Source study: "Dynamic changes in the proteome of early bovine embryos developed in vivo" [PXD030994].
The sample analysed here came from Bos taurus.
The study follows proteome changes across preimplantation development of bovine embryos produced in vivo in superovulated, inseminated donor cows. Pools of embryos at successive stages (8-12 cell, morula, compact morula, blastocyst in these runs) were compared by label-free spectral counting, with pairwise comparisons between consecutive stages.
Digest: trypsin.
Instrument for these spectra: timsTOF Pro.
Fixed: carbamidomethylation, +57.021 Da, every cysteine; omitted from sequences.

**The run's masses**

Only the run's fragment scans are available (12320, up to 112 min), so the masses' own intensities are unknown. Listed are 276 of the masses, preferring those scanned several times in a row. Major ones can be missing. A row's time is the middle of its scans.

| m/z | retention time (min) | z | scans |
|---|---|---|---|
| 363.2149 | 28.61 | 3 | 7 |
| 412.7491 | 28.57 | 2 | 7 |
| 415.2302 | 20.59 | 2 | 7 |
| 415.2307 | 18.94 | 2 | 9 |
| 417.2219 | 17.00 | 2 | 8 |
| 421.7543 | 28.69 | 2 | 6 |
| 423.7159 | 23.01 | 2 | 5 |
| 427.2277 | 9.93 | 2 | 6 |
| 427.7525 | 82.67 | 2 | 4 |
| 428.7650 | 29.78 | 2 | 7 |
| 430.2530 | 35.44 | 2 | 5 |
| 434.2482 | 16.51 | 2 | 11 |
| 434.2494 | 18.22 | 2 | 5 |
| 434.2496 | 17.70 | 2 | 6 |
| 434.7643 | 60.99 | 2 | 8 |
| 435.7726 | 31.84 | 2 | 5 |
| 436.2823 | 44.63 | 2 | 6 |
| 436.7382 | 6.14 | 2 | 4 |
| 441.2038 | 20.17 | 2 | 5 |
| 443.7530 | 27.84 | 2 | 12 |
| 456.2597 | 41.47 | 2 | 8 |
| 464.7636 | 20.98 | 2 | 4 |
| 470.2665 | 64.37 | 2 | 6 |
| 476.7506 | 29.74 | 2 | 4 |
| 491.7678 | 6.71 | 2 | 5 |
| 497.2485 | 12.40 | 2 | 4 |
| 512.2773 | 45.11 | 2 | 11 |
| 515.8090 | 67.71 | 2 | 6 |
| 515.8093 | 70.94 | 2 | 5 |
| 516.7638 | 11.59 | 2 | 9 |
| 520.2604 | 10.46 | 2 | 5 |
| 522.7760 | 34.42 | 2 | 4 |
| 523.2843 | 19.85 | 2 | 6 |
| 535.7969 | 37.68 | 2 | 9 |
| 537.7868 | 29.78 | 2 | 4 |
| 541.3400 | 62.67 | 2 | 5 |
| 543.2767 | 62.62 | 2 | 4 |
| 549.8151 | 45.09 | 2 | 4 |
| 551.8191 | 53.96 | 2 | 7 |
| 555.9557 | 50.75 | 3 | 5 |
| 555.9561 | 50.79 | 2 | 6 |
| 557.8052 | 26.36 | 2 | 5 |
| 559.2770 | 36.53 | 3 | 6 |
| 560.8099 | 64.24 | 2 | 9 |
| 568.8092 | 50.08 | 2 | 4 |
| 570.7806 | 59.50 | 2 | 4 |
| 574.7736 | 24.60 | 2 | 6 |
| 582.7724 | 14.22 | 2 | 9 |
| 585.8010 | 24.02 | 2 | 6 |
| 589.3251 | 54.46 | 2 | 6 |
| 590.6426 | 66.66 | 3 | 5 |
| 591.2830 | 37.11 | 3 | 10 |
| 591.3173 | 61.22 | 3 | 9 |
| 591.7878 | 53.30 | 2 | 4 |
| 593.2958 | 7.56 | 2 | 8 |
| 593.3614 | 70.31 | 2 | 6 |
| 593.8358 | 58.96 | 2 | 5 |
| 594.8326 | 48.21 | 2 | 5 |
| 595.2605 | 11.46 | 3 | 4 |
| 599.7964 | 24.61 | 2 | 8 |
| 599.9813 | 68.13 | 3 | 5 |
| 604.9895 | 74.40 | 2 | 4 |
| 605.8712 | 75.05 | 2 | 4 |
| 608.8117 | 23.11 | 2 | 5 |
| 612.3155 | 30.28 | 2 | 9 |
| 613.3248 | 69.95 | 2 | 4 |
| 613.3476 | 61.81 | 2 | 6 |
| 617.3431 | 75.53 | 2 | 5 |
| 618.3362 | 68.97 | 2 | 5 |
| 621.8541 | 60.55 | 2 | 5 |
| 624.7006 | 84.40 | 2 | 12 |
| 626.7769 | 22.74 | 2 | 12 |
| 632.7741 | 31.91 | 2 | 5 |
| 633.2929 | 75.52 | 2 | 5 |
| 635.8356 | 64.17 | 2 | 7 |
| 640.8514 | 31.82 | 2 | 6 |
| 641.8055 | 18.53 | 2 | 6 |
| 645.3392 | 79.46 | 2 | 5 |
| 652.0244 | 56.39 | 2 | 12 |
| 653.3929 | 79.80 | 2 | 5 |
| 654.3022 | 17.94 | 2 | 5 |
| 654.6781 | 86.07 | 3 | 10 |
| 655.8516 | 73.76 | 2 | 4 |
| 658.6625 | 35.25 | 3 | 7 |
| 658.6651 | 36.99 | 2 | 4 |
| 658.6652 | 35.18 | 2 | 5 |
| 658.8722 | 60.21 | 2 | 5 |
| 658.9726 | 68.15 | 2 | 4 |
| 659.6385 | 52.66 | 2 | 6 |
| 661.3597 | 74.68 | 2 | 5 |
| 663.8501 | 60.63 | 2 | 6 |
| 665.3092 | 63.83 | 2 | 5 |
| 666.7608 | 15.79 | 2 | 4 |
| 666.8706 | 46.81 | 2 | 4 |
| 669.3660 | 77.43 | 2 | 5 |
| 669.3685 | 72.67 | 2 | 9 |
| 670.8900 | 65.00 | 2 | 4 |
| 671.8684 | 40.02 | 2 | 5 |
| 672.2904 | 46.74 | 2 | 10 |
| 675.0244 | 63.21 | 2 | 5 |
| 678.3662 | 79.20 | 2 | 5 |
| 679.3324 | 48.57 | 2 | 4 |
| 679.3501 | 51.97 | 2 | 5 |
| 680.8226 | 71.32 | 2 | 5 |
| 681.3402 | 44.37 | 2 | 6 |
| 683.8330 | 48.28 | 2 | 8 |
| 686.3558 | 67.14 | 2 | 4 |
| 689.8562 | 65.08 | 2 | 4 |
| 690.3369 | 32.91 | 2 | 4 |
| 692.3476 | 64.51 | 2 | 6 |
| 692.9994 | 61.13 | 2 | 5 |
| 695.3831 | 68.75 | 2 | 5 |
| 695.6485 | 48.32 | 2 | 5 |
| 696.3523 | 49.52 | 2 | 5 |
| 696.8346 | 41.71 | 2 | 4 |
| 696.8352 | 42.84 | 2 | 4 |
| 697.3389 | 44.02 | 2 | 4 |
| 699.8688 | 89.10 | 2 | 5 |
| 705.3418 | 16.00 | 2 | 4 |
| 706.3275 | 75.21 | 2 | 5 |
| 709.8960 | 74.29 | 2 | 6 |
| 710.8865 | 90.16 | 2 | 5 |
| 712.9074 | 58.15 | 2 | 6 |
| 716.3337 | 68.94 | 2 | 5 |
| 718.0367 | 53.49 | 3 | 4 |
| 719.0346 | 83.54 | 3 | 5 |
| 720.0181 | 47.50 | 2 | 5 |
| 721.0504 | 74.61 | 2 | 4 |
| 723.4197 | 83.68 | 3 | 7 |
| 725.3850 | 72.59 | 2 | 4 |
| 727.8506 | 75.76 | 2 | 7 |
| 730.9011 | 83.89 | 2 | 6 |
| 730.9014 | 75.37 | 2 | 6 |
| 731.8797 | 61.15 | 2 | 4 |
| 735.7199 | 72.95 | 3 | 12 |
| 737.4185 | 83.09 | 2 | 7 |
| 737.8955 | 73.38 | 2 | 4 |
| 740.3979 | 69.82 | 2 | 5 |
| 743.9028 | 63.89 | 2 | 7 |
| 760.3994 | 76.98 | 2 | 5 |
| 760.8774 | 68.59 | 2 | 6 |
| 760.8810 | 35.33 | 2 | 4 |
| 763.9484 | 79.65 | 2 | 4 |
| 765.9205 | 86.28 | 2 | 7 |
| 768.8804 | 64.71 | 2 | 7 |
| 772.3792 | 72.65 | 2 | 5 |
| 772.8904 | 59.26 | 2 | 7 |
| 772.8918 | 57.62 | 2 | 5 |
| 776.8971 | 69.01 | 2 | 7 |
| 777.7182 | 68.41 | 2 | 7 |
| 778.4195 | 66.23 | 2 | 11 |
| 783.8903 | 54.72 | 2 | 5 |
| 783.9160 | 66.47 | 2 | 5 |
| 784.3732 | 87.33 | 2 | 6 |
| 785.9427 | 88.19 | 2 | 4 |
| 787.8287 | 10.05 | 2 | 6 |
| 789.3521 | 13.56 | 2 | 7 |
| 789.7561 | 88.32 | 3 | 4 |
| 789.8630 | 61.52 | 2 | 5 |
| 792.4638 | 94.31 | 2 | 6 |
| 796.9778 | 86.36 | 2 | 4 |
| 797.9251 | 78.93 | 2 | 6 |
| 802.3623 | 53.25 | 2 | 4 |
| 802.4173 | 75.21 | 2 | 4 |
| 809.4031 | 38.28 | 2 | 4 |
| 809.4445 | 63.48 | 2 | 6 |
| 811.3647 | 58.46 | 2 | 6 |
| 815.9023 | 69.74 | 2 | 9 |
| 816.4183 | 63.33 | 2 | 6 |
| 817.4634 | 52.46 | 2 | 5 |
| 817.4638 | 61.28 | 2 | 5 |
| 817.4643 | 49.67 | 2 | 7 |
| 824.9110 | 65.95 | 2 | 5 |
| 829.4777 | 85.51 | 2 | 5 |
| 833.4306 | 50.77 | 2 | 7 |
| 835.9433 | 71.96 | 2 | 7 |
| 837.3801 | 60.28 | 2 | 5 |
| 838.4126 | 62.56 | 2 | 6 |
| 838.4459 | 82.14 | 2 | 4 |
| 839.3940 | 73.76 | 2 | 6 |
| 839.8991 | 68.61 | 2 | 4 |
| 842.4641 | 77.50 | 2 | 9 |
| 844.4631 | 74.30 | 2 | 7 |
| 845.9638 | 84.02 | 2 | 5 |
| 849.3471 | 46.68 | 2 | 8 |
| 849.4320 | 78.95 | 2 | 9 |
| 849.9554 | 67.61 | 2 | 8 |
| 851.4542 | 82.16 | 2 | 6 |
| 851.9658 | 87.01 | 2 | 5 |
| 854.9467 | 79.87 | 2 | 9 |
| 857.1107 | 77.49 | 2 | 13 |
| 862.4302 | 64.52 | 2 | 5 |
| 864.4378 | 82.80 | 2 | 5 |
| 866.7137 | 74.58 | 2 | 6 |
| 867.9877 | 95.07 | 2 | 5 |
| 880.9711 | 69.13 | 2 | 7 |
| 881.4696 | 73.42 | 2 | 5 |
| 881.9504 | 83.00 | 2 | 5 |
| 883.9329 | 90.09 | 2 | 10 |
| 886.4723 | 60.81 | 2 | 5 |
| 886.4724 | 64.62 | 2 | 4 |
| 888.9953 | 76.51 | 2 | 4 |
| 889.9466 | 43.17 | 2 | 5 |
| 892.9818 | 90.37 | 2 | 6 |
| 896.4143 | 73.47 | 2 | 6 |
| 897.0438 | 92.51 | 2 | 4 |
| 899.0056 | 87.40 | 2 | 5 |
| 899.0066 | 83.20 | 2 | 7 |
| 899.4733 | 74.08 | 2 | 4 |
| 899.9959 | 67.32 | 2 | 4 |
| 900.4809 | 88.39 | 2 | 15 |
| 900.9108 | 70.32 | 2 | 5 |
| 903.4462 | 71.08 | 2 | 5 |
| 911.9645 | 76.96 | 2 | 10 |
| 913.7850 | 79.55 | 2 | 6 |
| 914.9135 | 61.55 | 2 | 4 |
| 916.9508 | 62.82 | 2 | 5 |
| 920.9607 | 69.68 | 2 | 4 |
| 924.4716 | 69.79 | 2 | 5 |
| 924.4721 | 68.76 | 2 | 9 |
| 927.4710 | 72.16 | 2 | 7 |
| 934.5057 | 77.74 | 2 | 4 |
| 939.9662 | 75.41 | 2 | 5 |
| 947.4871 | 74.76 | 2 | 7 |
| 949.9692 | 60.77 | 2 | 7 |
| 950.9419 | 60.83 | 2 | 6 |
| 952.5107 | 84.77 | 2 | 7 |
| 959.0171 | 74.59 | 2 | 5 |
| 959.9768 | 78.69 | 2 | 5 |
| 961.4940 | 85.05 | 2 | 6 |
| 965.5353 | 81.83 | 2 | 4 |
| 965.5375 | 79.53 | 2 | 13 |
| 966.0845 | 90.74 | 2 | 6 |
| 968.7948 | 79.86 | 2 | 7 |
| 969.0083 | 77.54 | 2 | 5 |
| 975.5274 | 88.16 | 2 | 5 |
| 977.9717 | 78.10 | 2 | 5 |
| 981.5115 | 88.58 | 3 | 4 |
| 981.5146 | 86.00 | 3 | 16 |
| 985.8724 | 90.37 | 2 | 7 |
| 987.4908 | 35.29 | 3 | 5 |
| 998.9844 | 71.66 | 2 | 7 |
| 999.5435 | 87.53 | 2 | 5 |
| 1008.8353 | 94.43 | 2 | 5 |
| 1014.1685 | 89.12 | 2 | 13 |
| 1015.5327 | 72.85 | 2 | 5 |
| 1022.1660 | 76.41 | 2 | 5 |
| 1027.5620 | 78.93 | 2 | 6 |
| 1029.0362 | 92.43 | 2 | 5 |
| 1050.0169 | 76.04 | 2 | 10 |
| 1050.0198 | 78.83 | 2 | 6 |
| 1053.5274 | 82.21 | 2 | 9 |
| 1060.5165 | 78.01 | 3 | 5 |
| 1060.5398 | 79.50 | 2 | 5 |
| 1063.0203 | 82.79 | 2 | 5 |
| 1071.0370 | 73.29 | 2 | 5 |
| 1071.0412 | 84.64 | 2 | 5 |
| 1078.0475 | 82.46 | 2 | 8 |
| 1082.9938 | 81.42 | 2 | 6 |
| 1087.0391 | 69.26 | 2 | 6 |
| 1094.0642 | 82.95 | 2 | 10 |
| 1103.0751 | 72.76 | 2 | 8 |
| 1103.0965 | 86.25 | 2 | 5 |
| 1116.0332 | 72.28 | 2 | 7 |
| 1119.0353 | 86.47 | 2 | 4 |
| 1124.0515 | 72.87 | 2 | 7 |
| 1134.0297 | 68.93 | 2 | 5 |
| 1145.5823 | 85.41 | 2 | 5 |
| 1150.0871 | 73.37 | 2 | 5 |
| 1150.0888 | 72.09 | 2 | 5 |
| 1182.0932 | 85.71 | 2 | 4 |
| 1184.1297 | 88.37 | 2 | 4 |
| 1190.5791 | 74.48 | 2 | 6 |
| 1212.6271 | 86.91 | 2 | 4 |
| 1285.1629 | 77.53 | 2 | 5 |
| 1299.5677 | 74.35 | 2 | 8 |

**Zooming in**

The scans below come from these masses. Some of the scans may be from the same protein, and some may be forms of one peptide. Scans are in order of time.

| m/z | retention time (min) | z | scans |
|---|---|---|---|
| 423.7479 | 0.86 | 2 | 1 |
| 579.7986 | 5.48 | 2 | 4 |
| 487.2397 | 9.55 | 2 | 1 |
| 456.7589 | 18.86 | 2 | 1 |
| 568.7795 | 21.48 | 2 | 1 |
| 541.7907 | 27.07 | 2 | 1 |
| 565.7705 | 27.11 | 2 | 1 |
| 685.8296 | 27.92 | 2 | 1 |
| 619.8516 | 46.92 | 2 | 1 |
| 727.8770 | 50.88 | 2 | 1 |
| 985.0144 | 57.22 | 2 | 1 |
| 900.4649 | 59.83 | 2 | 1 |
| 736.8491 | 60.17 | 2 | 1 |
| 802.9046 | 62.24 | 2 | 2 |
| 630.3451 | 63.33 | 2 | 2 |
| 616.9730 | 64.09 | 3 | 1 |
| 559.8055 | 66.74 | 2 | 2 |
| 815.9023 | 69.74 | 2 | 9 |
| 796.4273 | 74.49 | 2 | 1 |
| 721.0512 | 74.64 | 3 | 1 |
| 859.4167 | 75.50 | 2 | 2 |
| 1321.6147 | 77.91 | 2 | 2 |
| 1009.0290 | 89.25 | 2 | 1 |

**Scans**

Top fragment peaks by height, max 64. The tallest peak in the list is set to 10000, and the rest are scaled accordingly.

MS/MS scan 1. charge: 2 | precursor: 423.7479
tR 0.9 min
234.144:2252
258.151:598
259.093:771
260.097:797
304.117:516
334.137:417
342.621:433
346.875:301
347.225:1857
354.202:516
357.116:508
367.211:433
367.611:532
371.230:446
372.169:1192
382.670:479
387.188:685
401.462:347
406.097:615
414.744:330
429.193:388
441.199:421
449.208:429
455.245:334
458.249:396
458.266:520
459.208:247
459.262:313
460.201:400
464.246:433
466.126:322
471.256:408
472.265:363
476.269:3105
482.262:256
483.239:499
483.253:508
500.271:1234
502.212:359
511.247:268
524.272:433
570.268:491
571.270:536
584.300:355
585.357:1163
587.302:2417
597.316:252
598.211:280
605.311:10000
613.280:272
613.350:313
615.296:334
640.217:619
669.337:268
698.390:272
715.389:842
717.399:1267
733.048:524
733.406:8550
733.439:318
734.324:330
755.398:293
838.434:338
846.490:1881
Peak labels:
y2	234.144
y3	347.225
y4	476.269
y5	605.311
y6	733.406
y6++	367.211
b3	371.230
b4	500.271
b5	613.350
y4-H2O	458.266
y5-H2O	587.302
y6-H2O	715.389
b3-NH3	354.202
b4-H2O	482.262
b4-NH3	483.239
a5	585.357
precursor-H2O++	414.744
precursor	846.490
internal EE	259.093
internal KEE	387.188
internal EEIS	459.208
Likeliest peptide: LKEEISK, 0.99
From: Stress-70 protein, mitochondrial (HSPA9, Q3ZCH0)

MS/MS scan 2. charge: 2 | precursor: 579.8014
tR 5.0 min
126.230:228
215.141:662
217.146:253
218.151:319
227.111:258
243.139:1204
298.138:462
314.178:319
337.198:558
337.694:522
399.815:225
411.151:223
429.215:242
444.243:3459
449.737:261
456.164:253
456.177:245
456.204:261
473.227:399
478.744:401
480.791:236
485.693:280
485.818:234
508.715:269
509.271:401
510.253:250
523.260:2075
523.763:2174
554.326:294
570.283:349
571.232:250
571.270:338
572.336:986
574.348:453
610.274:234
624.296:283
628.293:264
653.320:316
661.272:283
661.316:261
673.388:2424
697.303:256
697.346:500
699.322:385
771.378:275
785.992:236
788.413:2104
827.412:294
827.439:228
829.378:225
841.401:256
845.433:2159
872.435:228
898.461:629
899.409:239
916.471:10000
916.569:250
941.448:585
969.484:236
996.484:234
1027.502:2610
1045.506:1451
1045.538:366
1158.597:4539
Peak labels:
y2	218.151
y4	444.243
y5	572.336
y6	673.388
y6++	337.198
y7	788.413
y8	845.433
y9	916.471
y10	1045.506
y10++	523.260
b9	941.448
y5-H2O	554.326
y7-NH3	771.378
y8-H2O	827.439
y9-H2O	898.461
y9-H2O++	449.737
y10-H2O	1027.502
b7-H2O	697.346
a2	215.141
precursor	1158.597
internal PEA	298.138
y10++ iso1	523.763
Likeliest peptide: LEAGDTKPEAK, 0.99
From: NADH dehydrogenase [ubiquinone] iron-sulfur protein 3, mitochondrial (NDUFS3, P23709)

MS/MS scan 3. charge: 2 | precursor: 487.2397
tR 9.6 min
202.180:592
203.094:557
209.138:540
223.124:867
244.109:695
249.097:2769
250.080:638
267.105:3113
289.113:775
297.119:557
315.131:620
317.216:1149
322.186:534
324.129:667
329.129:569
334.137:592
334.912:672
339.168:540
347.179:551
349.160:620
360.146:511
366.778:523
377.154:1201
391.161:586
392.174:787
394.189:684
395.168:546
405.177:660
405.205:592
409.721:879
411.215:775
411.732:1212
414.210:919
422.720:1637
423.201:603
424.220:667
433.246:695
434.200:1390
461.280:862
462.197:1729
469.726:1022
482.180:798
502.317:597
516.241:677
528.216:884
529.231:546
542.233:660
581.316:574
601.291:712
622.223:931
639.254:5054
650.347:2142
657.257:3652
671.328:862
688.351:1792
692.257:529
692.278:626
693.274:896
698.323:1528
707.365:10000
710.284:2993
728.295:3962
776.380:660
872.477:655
Peak labels:
y3	317.216
y6	650.347
y7	707.365
y8++	422.720
b2	267.105
b3	324.129
b4	395.168
b5	542.233
b6	657.257
b6++	329.129
b7	728.295
y8-NH3++	414.210
b2-H2O	249.097
b4-H2O	377.154
b6-H2O	639.254
b7-H2O	710.284
b8-H2O++	405.177
internal AFD	334.137
internal GAFD	391.161
Likeliest peptide: EHGAFDAVK, 0.99
From: C-1-tetrahydrofolate synthase, cytoplasmic (MTHFD1, A4FUD0)

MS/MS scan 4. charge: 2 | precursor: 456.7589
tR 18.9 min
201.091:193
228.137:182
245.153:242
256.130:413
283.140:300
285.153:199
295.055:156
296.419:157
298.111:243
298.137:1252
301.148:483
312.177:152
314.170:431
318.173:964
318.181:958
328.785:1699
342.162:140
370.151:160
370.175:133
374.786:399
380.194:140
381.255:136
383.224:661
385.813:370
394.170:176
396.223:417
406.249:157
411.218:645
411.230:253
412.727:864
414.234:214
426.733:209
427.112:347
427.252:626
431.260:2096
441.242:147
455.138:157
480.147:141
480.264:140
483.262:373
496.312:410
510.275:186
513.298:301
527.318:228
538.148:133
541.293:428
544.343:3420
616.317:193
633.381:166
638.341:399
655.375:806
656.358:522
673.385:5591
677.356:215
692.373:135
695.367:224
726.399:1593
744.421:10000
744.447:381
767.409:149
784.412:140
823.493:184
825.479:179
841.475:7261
Peak labels:
y3	318.173
y4	431.260
y5	544.343
y6	673.385
y7	744.421
y8	841.475
y3-NH3	301.148
y4-NH3	414.234
y5-NH3	527.318
y6-H2O	655.375
y6-NH3	656.358
y8-NH3++	412.727
internal LNG	285.153
internal PAE	298.137
internal AEI	314.170
internal AEIL	427.252
Likeliest peptide: APAEILNGK, 0.99
From: C-1-tetrahydrofolate synthase, cytoplasmic (MTHFD1, A4FUD0)

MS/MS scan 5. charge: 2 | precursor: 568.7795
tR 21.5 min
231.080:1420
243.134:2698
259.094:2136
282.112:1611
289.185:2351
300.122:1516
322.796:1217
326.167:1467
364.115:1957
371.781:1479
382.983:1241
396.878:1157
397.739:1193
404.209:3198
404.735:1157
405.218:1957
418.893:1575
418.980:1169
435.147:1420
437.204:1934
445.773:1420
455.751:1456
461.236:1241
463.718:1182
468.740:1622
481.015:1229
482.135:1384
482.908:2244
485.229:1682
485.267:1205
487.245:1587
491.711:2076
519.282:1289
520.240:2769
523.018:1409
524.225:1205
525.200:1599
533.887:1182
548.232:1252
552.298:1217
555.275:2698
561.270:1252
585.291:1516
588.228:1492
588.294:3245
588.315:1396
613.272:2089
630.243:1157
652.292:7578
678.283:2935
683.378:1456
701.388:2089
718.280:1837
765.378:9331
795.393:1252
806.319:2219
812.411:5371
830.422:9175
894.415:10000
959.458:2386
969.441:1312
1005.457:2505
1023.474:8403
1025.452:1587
Peak labels:
y3	289.185
y4	404.209
y6	652.292
y7	765.378
y8	894.415
y9	1023.474
b2	243.134
b4	485.267
y5-CH4SO	487.245
y6-CH4SO	588.294
y8-CH4SO	830.422
y9-CH4SO	959.458
y9-H2O	1005.457
internal TM(+15.99)D	364.115
Likeliest peptide: LEELTM(+15.99)DAAK, 0.99
From: Nucleolar protein 56 (NOP56, Q3SZ63)

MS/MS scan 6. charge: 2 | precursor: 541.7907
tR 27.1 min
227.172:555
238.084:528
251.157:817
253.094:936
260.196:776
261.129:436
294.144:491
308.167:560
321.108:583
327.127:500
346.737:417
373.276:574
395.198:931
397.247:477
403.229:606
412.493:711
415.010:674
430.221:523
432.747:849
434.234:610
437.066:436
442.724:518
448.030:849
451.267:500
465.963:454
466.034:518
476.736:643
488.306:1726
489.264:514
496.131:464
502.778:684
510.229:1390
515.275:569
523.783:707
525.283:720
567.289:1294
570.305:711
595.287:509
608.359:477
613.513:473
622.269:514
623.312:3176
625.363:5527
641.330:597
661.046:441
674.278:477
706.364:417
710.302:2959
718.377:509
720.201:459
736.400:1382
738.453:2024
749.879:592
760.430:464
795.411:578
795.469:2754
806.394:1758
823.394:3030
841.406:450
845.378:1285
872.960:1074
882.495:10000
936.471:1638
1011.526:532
Peak labels:
y2	260.196
y3	373.276
y4	488.306
y5	625.363
y6	738.453
y7	795.469
y8	882.495
b6	595.287
b7	710.302
b8	823.394
b9	936.471
y8-H2O++	432.747
b4-H2O	327.127
a6	567.289
internal IL	227.172
internal HD	253.094
Likeliest peptide: AESGLHDILK, 0.99
From: Protein THEM6 (THEM6, A6H707)

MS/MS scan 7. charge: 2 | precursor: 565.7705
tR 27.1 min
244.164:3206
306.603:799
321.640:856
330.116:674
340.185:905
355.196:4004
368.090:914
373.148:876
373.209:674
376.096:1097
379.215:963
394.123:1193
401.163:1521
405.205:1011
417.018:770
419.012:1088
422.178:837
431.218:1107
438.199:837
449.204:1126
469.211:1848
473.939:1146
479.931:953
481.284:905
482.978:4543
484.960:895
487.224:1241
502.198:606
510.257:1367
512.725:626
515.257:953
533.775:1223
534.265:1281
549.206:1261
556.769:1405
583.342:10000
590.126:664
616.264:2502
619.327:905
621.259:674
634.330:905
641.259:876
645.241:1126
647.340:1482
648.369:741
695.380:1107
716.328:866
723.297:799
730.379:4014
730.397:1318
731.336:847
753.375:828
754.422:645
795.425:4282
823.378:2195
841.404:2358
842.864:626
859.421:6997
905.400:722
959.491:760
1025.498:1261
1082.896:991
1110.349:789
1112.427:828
Peak labels:
y2	244.164
y3	373.209
y5	583.342
y6	730.379
y7	859.421
b4	401.163
y3-H2O	355.196
y7-CH4SO	795.425
y7-H2O	841.404
b8-CH4SO	823.378
precursor-CH4SO++	533.775
precursor-H2O++	556.769
internal PLE	340.185
internal EM(+15.99)PL	487.224
Likeliest peptide: DGVEM(+15.99)PLEPK, 0.99
From: Junctional adhesion molecule A (F11R, Q9XT56)

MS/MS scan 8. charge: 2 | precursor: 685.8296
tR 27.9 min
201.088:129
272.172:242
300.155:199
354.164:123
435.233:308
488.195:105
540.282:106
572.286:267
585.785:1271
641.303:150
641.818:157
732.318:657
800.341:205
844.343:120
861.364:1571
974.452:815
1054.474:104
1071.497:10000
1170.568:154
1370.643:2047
Peak labels:
y2	272.172
y3	435.233
y4	572.286
y5	732.318
y6	861.364
y7	974.452
y8	1071.497
y9	1170.568
y9++	585.785
b2	201.088
b3	300.155
y6-NH3	844.343
y8-NH3	1054.474
y10-H2O++	641.303
precursor	1370.643
internal PIECHY	800.341
Likeliest peptide: AEVPIECHYPR, 0.99
From: Zona pellucida sperm-binding protein 3 (ZP3, P48830)

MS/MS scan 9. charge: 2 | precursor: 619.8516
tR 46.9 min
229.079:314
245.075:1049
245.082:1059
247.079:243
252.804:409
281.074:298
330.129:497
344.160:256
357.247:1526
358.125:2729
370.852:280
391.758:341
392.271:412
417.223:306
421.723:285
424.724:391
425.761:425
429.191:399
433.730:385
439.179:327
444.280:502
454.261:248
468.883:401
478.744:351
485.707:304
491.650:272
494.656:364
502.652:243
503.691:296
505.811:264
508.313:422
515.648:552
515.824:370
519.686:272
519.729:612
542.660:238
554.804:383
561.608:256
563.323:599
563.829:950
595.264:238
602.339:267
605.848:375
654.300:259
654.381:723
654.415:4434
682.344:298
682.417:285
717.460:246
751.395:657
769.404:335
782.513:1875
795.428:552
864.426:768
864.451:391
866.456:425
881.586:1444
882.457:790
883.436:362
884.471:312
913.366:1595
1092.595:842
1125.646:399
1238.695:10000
Peak labels:
y3	357.247
y4	444.280
y6	654.415
y7	782.513
y7++	391.758
y8	881.586
y9++	505.811
y10	1125.646
y10++	563.323
b2	229.079
b3	358.125
b6	682.344
b7	795.428
b8	882.457
b10	1092.595
b4-H2O	439.179
b8-H2O	864.451
a3	330.129
precursor	1238.695
internal EVKP	454.261
internal PISPL	508.313
Likeliest peptide: (+42.01)-ADEVKPISPLK, 0.99
From: Mitochondrial carnitine/acylcarnitine carrier protein (SLC25A20, Q3SZA4)

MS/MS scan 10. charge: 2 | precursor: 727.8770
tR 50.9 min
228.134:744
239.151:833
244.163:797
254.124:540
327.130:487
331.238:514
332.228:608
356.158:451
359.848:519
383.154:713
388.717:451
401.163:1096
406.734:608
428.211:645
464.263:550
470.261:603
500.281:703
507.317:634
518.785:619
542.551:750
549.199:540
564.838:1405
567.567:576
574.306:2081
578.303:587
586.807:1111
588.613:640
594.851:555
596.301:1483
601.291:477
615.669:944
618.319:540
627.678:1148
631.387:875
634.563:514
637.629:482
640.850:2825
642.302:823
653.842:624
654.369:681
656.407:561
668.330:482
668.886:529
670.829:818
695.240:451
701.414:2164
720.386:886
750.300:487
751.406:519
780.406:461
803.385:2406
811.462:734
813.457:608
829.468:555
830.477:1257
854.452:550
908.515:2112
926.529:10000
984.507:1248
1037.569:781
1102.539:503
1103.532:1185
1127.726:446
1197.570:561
Peak labels:
y3	331.238
y7	701.414
y8	829.468
y9	926.529
b4	401.163
y8-H2O	811.462
y8-NH3++	406.734
y9-H2O	908.515
y10-NH3	1037.569
y10-H2O++	518.785
b4-H2O	383.154
internal PQAGEL	596.301
Likeliest peptide: (+42.01)-AASEQPQAGELLAK, 0.90
From: Galactokinase (GALK1, A6H768)

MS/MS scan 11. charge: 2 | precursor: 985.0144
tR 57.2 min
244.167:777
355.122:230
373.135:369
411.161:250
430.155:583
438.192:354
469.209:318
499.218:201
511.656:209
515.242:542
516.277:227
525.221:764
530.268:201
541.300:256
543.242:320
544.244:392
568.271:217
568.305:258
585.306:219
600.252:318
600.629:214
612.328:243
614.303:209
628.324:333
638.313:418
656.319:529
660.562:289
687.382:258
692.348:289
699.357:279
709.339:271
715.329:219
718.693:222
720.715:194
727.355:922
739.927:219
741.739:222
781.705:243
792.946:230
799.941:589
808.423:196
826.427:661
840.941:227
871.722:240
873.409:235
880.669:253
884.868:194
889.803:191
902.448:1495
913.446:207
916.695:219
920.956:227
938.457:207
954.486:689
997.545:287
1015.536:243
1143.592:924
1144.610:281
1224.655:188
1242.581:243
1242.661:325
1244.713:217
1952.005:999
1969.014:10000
Peak labels:
y2	244.167
y8	902.448
y9	1015.536
y10	1143.592
y11	1242.661
b4	373.135
b5	430.155
b6	543.242
b7	656.319
b8	727.355
b9	826.427
b10	954.486
y5-NH3	541.300
y9-H2O	997.545
y11-H2O	1224.655
b4-H2O	355.122
b6-H2O	525.221
b7-H2O	638.313
b8-H2O	709.339
b9-H2O	808.423
a6	515.242
a7	628.324
precursor	1969.014
Likeliest peptide: DAGEGLLAVQITDQEGKPK, 0.99
From: Filamin B (FLNB, E1BKX7)

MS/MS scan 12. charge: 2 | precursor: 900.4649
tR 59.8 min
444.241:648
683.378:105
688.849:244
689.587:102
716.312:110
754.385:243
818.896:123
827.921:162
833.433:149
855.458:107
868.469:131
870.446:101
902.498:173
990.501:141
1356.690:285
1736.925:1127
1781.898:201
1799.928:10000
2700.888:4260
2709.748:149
Peak labels:
y4	444.241
b6	683.378
b12	1356.690
b14-NH3++	754.385
b15-NH3++	818.896
precursor-CH4SO++	868.469
precursor	1799.928
Likeliest peptide: NRDLAIQLGM(+15.99)LDPAEK, 0.60
From: Peroxiredoxin-6 (PRDX6, O77834), if the peptide is right

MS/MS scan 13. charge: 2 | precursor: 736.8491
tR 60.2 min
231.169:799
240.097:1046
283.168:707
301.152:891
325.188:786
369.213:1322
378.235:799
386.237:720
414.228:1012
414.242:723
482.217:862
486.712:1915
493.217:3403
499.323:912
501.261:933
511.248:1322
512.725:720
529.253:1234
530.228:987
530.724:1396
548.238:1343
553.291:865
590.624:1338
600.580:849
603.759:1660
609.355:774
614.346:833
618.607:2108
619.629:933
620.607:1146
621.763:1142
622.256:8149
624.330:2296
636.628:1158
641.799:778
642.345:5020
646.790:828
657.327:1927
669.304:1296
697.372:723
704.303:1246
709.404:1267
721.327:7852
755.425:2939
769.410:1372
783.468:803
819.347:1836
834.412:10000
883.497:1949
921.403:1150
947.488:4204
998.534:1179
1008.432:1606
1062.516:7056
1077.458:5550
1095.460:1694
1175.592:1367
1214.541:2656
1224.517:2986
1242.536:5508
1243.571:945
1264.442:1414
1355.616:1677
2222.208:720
Peak labels:
y2	231.169
y3	378.235
b8	921.403
b9	1008.432
b10	1095.460
b10++	548.238
b11	1242.536
b11++	621.763
b12	1355.616
b10-H2O	1077.458
b11-H2O	1224.517
b12-H2O++	669.304
a11	1214.541
Likeliest peptide: SDGEFRQTSSFLV, 0.90
From: Junctional adhesion molecule A (F11R, Q9XT56)

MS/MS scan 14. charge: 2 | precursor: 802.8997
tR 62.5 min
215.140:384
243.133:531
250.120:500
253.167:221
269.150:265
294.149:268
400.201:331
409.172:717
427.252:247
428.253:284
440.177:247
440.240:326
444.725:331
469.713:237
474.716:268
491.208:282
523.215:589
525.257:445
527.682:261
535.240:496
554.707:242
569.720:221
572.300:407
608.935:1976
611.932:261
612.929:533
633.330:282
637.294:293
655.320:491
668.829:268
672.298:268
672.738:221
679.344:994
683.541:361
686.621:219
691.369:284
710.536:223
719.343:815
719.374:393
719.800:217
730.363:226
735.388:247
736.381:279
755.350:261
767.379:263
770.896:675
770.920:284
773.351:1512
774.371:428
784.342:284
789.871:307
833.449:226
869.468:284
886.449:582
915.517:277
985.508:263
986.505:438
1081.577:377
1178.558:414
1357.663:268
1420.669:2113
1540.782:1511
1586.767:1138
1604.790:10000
Peak labels:
y2	294.149
y3	409.172
y4	523.215
y6	773.351
y7	886.449
y8++	525.257
y9	1178.558
y11	1420.669
y12++	767.379
b4	427.252
b6	719.374
y5-CH4SO	572.300
y6-H2O	755.350
y8-CH4SO	985.508
precursor-CH4SO++	770.896
precursor	1604.790
internal IEEY	535.240
Likeliest peptide: AIIEEYLHLNDM(+15.99)K, 0.99
From: Eukaryotic translation initiation factor 4 gamma 1 (EIF4G1, F1MX04)

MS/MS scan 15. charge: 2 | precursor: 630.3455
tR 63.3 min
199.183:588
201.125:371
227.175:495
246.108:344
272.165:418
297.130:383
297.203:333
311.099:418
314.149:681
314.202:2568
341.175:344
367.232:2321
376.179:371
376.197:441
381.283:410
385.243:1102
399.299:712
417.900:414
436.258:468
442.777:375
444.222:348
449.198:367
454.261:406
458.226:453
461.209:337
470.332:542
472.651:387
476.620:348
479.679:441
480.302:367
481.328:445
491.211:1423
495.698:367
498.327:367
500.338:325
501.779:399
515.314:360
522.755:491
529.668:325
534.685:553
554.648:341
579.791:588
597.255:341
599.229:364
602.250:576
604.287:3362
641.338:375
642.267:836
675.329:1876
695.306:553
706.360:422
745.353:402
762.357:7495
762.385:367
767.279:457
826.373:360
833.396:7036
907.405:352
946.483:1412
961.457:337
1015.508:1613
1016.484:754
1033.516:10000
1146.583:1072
Peak labels:
y3	376.179
y4	491.211
y5	604.287
y6	675.329
y7	762.357
y8	833.396
y9	946.483
y10	1033.516
y11	1146.583
b2	227.175
b3	314.202
b5	498.327
y10-H2O	1015.508
y10-NH3	1016.484
a2	199.183
a5	470.332
internal LSLA	385.243
Likeliest peptide: LLSLASALDDNK, 0.99
From: Mitochondrial proton/calcium exchanger protein (LETM1, Q0VCA3)

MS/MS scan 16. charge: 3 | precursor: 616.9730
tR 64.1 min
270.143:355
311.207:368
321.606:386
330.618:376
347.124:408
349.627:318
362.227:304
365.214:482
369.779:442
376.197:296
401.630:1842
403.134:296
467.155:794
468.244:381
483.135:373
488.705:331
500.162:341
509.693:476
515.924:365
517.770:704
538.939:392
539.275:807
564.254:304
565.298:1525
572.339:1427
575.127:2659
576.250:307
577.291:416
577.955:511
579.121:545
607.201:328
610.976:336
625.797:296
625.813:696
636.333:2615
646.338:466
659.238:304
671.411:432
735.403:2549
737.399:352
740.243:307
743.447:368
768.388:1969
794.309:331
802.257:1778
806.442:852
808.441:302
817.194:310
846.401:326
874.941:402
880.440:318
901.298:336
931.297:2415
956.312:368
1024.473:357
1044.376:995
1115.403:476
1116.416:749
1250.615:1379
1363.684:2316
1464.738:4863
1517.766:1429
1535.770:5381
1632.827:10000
Peak labels:
y8++	517.770
y10	1250.615
y10++	625.813
y11	1363.684
y12	1464.738
y13	1535.770
y13++	768.388
y14	1632.827
y3-NH3	376.197
y5-NH3	646.338
y13-H2O	1517.766
precursor-H2O+++	610.976
internal PAT	270.143
Likeliest peptide: TDPATLTDEEINRFAR, 0.90
From: C-1-tetrahydrofolate synthase, cytoplasmic (MTHFD1, A4FUD0)

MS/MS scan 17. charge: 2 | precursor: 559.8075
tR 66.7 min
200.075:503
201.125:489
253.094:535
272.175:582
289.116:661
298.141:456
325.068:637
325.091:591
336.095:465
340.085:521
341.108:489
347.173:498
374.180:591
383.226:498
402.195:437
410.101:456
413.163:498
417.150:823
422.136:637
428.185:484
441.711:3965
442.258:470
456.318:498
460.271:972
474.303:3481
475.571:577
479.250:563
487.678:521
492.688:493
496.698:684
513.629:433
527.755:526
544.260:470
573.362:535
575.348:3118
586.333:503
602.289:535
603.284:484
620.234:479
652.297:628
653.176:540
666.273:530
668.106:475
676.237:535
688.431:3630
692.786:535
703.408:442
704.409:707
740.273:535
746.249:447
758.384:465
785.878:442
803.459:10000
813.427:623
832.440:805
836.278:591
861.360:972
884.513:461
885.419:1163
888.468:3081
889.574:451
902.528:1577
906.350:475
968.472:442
Peak labels:
y4	474.303
y5	575.348
y6	688.431
y7	803.459
y8	902.528
b5	544.260
y8-H2O	884.513
b3-H2O	298.141
b4-H2O	413.163
Likeliest peptide: DTVDLTSVLR, 0.99
From: ADP-ribosylhydrolase ARH3 (ADPRS, Q3SYV9)

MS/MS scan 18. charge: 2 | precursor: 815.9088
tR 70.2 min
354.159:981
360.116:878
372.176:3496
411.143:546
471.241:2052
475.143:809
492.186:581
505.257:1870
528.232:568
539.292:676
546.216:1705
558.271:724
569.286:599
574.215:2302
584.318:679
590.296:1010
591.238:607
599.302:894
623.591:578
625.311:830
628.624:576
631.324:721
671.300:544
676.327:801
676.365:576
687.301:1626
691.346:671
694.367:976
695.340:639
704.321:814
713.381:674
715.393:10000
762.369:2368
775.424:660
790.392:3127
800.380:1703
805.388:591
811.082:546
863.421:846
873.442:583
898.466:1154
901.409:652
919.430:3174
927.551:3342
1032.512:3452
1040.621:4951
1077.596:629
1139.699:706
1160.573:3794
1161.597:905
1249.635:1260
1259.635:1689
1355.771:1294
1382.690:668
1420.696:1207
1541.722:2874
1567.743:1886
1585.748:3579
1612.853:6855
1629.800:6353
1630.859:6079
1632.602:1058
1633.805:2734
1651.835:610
Peak labels:
y5	505.257
y8	790.392
y9	919.430
y10	1032.512
y11	1160.573
y12	1259.635
b3	372.176
b4	471.241
b5	599.302
y9-H2O	901.409
b3-H2O	354.159
b6-H2O	694.367
Likeliest peptide: ELEVQLEDAVAEASK, 0.90
From: Serine/threonine-protein kinase MRCK beta (CDC42BPB, E1BP72)
Likely also present: QM(+15.99)TDVLLVPATDALK (2+, m/z 815.93): b5 591.238, b6 704.321, y7 715.393, y10 1040.621, y11 1139.699, y13 1355.771

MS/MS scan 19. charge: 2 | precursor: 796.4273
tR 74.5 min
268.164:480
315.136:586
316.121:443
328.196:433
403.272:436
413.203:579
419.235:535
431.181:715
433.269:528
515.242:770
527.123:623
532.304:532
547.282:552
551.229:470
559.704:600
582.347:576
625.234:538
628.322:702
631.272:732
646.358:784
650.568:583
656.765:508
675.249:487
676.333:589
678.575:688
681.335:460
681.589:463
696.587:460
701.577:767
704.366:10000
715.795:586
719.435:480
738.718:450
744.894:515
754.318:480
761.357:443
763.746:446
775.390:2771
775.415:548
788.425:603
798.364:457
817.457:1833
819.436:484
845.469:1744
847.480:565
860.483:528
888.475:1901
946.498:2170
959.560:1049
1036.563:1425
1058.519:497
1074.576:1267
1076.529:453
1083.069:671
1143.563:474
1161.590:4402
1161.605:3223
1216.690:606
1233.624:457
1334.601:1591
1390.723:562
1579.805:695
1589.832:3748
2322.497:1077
Peak labels:
y3	419.235
y6	704.366
y7	817.457
y8	946.498
y9	1074.576
y10	1161.590
b6	646.358
b7	775.390
b8	888.475
y10-H2O	1143.563
y12-H2O++	681.335
a8	860.483
Likeliest peptide: VLFASQEIPTSPFR, 0.90
From: Filamin B (FLNB, E1BKX7)

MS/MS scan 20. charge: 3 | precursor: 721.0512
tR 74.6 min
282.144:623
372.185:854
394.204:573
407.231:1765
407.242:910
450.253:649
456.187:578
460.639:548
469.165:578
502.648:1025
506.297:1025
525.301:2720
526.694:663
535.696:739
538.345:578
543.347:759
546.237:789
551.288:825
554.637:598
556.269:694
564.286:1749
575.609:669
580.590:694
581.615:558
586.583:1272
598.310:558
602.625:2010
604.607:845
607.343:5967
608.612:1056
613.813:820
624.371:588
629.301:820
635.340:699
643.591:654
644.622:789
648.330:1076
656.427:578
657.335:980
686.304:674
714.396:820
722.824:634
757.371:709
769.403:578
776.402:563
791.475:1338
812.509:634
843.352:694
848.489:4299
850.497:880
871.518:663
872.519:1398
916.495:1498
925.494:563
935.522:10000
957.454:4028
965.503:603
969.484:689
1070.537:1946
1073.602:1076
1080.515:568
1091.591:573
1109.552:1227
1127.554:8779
Peak labels:
y3	407.231
y4	506.297
y5	607.343
y7	791.475
y8	848.489
y9	935.522
y11	1091.591
b5	525.301
b9	957.454
b10	1070.537
b11	1127.554
b11++	564.286
b12++	613.813
b13++	657.335
y5-CH4SO	543.347
y9-CH4SO	871.518
y11-H2O	1073.602
b4-H2O	394.204
b11-H2O	1109.552
b13-H2O++	648.330
b16-NH3++	769.403
b19-H2O++	925.494
Likeliest peptide: KGEPISTEDLGVSGALTVLM(+15.99)K, 0.99
From: C-1-tetrahydrofolate synthase, cytoplasmic (MTHFD1, A4FUD0)

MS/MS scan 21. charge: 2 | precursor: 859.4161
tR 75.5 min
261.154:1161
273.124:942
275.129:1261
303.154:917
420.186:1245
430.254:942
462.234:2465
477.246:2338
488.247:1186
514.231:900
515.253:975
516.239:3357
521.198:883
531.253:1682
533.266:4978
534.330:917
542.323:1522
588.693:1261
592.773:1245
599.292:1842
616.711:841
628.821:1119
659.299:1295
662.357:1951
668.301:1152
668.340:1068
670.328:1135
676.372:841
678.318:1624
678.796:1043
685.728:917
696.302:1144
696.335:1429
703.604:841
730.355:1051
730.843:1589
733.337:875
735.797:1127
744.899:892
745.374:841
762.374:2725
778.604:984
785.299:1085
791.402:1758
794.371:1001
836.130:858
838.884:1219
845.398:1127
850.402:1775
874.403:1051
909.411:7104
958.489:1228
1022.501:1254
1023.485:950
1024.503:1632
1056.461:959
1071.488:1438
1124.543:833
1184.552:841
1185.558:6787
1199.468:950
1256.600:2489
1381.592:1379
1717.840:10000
Peak labels:
y4	477.246
y7	762.374
y8	909.411
y9	1022.501
y10	1185.558
y11	1256.600
b2	261.154
b4	462.234
b5	533.266
b6	696.335
b9	1071.488
b10	1184.552
y14-NH3++	794.371
b5-H2O	515.253
b5-NH3	516.239
b6-H2O	678.318
b7-H2O	791.402
a6	668.340
precursor-H2O++	850.402
internal FSNA	420.186
Likeliest peptide: LFSNAYLM(+15.99)DLGGCIK, 0.99
From: Aldehyde dehydrogenase 1A1 (ALDH1A1, P48644)

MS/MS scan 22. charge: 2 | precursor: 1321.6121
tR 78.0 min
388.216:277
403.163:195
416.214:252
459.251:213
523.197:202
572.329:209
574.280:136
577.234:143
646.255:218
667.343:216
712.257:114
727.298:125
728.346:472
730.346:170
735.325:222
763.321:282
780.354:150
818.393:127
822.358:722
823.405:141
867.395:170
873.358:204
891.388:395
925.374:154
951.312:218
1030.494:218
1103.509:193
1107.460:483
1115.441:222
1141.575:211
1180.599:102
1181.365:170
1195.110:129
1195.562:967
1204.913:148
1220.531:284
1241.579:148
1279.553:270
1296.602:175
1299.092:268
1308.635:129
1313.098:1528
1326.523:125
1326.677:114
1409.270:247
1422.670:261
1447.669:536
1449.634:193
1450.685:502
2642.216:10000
Peak labels:
y4	388.216
y5	459.251
y6	574.280
y8	822.358
y11	1195.562
y12	1308.635
y13	1422.670
y23++	1241.579
b3	403.163
b5	577.234
b7	763.321
b8	891.388
b10	1107.460
b11	1220.531
b13	1447.669
b6-H2O	646.255
b8-H2O	873.358
a7	735.325
precursor-NH3++	1313.098
precursor	2642.216
internal SVQT	416.214
Likeliest peptide: CELSSSVQTDINLPYLTM(+15.99)DASGPK, 0.99
From: Stress-70 protein, mitochondrial (HSPA9, Q3ZCH0)

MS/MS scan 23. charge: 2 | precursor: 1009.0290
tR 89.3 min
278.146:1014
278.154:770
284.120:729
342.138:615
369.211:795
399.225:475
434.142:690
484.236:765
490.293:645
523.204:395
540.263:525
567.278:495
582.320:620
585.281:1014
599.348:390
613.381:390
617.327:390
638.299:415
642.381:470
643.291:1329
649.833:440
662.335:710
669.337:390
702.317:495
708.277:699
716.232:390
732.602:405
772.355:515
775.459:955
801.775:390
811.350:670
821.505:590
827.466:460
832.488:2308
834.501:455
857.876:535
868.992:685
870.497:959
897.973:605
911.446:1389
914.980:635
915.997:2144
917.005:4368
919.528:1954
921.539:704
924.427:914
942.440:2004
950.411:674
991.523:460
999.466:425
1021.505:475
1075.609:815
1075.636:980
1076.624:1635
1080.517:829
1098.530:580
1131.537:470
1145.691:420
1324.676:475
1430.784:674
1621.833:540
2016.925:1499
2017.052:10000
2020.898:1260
Peak labels:
y2	278.154
y8	832.488
y9	919.528
y11	1075.609
y18++	915.997
b3	284.120
b5	484.236
b6	585.281
b9	942.440
b10	999.466
b11	1098.530
b6-H2O	567.278
b8-H2O	811.350
b9-H2O	924.427
b11-H2O	1080.517
precursor	2017.052
internal PIST	399.225
internal PISTED	643.291
Likeliest peptide: GEPISTEDLGVSGALTVLMK, 0.90
From: C-1-tetrahydrofolate synthase, cytoplasmic (MTHFD1, A4FUD0)

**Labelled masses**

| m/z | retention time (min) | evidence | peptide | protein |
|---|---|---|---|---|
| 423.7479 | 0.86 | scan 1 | LKEEISK | HSPA9 |
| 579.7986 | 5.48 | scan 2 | LEAGDTKPEAK | NDUFS3 |
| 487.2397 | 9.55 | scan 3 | EHGAFDAVK | MTHFD1 |
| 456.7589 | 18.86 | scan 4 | APAEILNGK | MTHFD1 |
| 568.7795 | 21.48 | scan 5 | LEELTM(+15.99)DAAK | NOP56 |
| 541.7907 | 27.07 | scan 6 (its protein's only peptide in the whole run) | AESGLHDILK | THEM6 (rests on one peptide) |
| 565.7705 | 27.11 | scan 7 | DGVEM(+15.99)PLEPK | F11R |
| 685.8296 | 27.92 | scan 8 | AEVPIECHYPR | ZP3 |
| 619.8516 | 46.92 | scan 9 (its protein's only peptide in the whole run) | (+42.01)-ADEVKPISPLK | SLC25A20 (rests on one peptide) |
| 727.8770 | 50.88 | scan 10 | (+42.01)-AASEQPQAGELLAK | GALK1 |
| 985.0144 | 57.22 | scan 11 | DAGEGLLAVQITDQEGKPK | FLNB |
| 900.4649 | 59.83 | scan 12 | NRDLAIQLGM(+15.99)LDPAEK (uncertain) | PRDX6, if the peptide is right |
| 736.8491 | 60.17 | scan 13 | SDGEFRQTSSFLV | F11R |
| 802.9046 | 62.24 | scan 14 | AIIEEYLHLNDM(+15.99)K | EIF4G1 |
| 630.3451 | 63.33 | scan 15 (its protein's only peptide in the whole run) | LLSLASALDDNK | LETM1 (rests on one peptide) |
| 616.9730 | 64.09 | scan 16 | TDPATLTDEEINRFAR | MTHFD1 |
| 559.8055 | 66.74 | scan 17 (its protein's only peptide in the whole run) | DTVDLTSVLR | ADPRS (rests on one peptide) |
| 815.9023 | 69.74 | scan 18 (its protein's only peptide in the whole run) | ELEVQLEDAVAEASK | CDC42BPB (rests on one peptide) |
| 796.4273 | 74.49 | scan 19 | VLFASQEIPTSPFR | FLNB |
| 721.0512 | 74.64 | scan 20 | KGEPISTEDLGVSGALTVLM(+15.99)K | MTHFD1 |
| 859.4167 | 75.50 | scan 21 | LFSNAYLM(+15.99)DLGGCIK | ALDH1A1 |
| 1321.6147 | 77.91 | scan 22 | CELSSSVQTDINLPYLTM(+15.99)DASGPK | HSPA9 |
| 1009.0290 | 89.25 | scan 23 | GEPISTEDLGVSGALTVLMK | MTHFD1 |

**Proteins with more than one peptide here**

- Scans 1 and 22: 2 peptides of Stress-70 protein, mitochondrial (HSPA9, Q3ZCH0). These scans cover residues 317-340 and 611-617 of its 679 residues.
- Scans 3, 4, 16, 20 and 23: 5 peptides of C-1-tetrahydrofolate synthase, cytoplasmic (MTHFD1, A4FUD0). These scans cover residues 2-10, 505-520, 596-616 and 776-784 of its 935 residues.
- Scans 7 and 13: 2 peptides of Junctional adhesion molecule A (F11R, Q9XT56). These scans cover residues 168-177 and 286-298 of its 298 residues.
- Scans 11 and 19: 2 peptides of Filamin B (FLNB, E1BKX7). These scans cover residues 823-836 and 1577-1595 of its 2633 residues.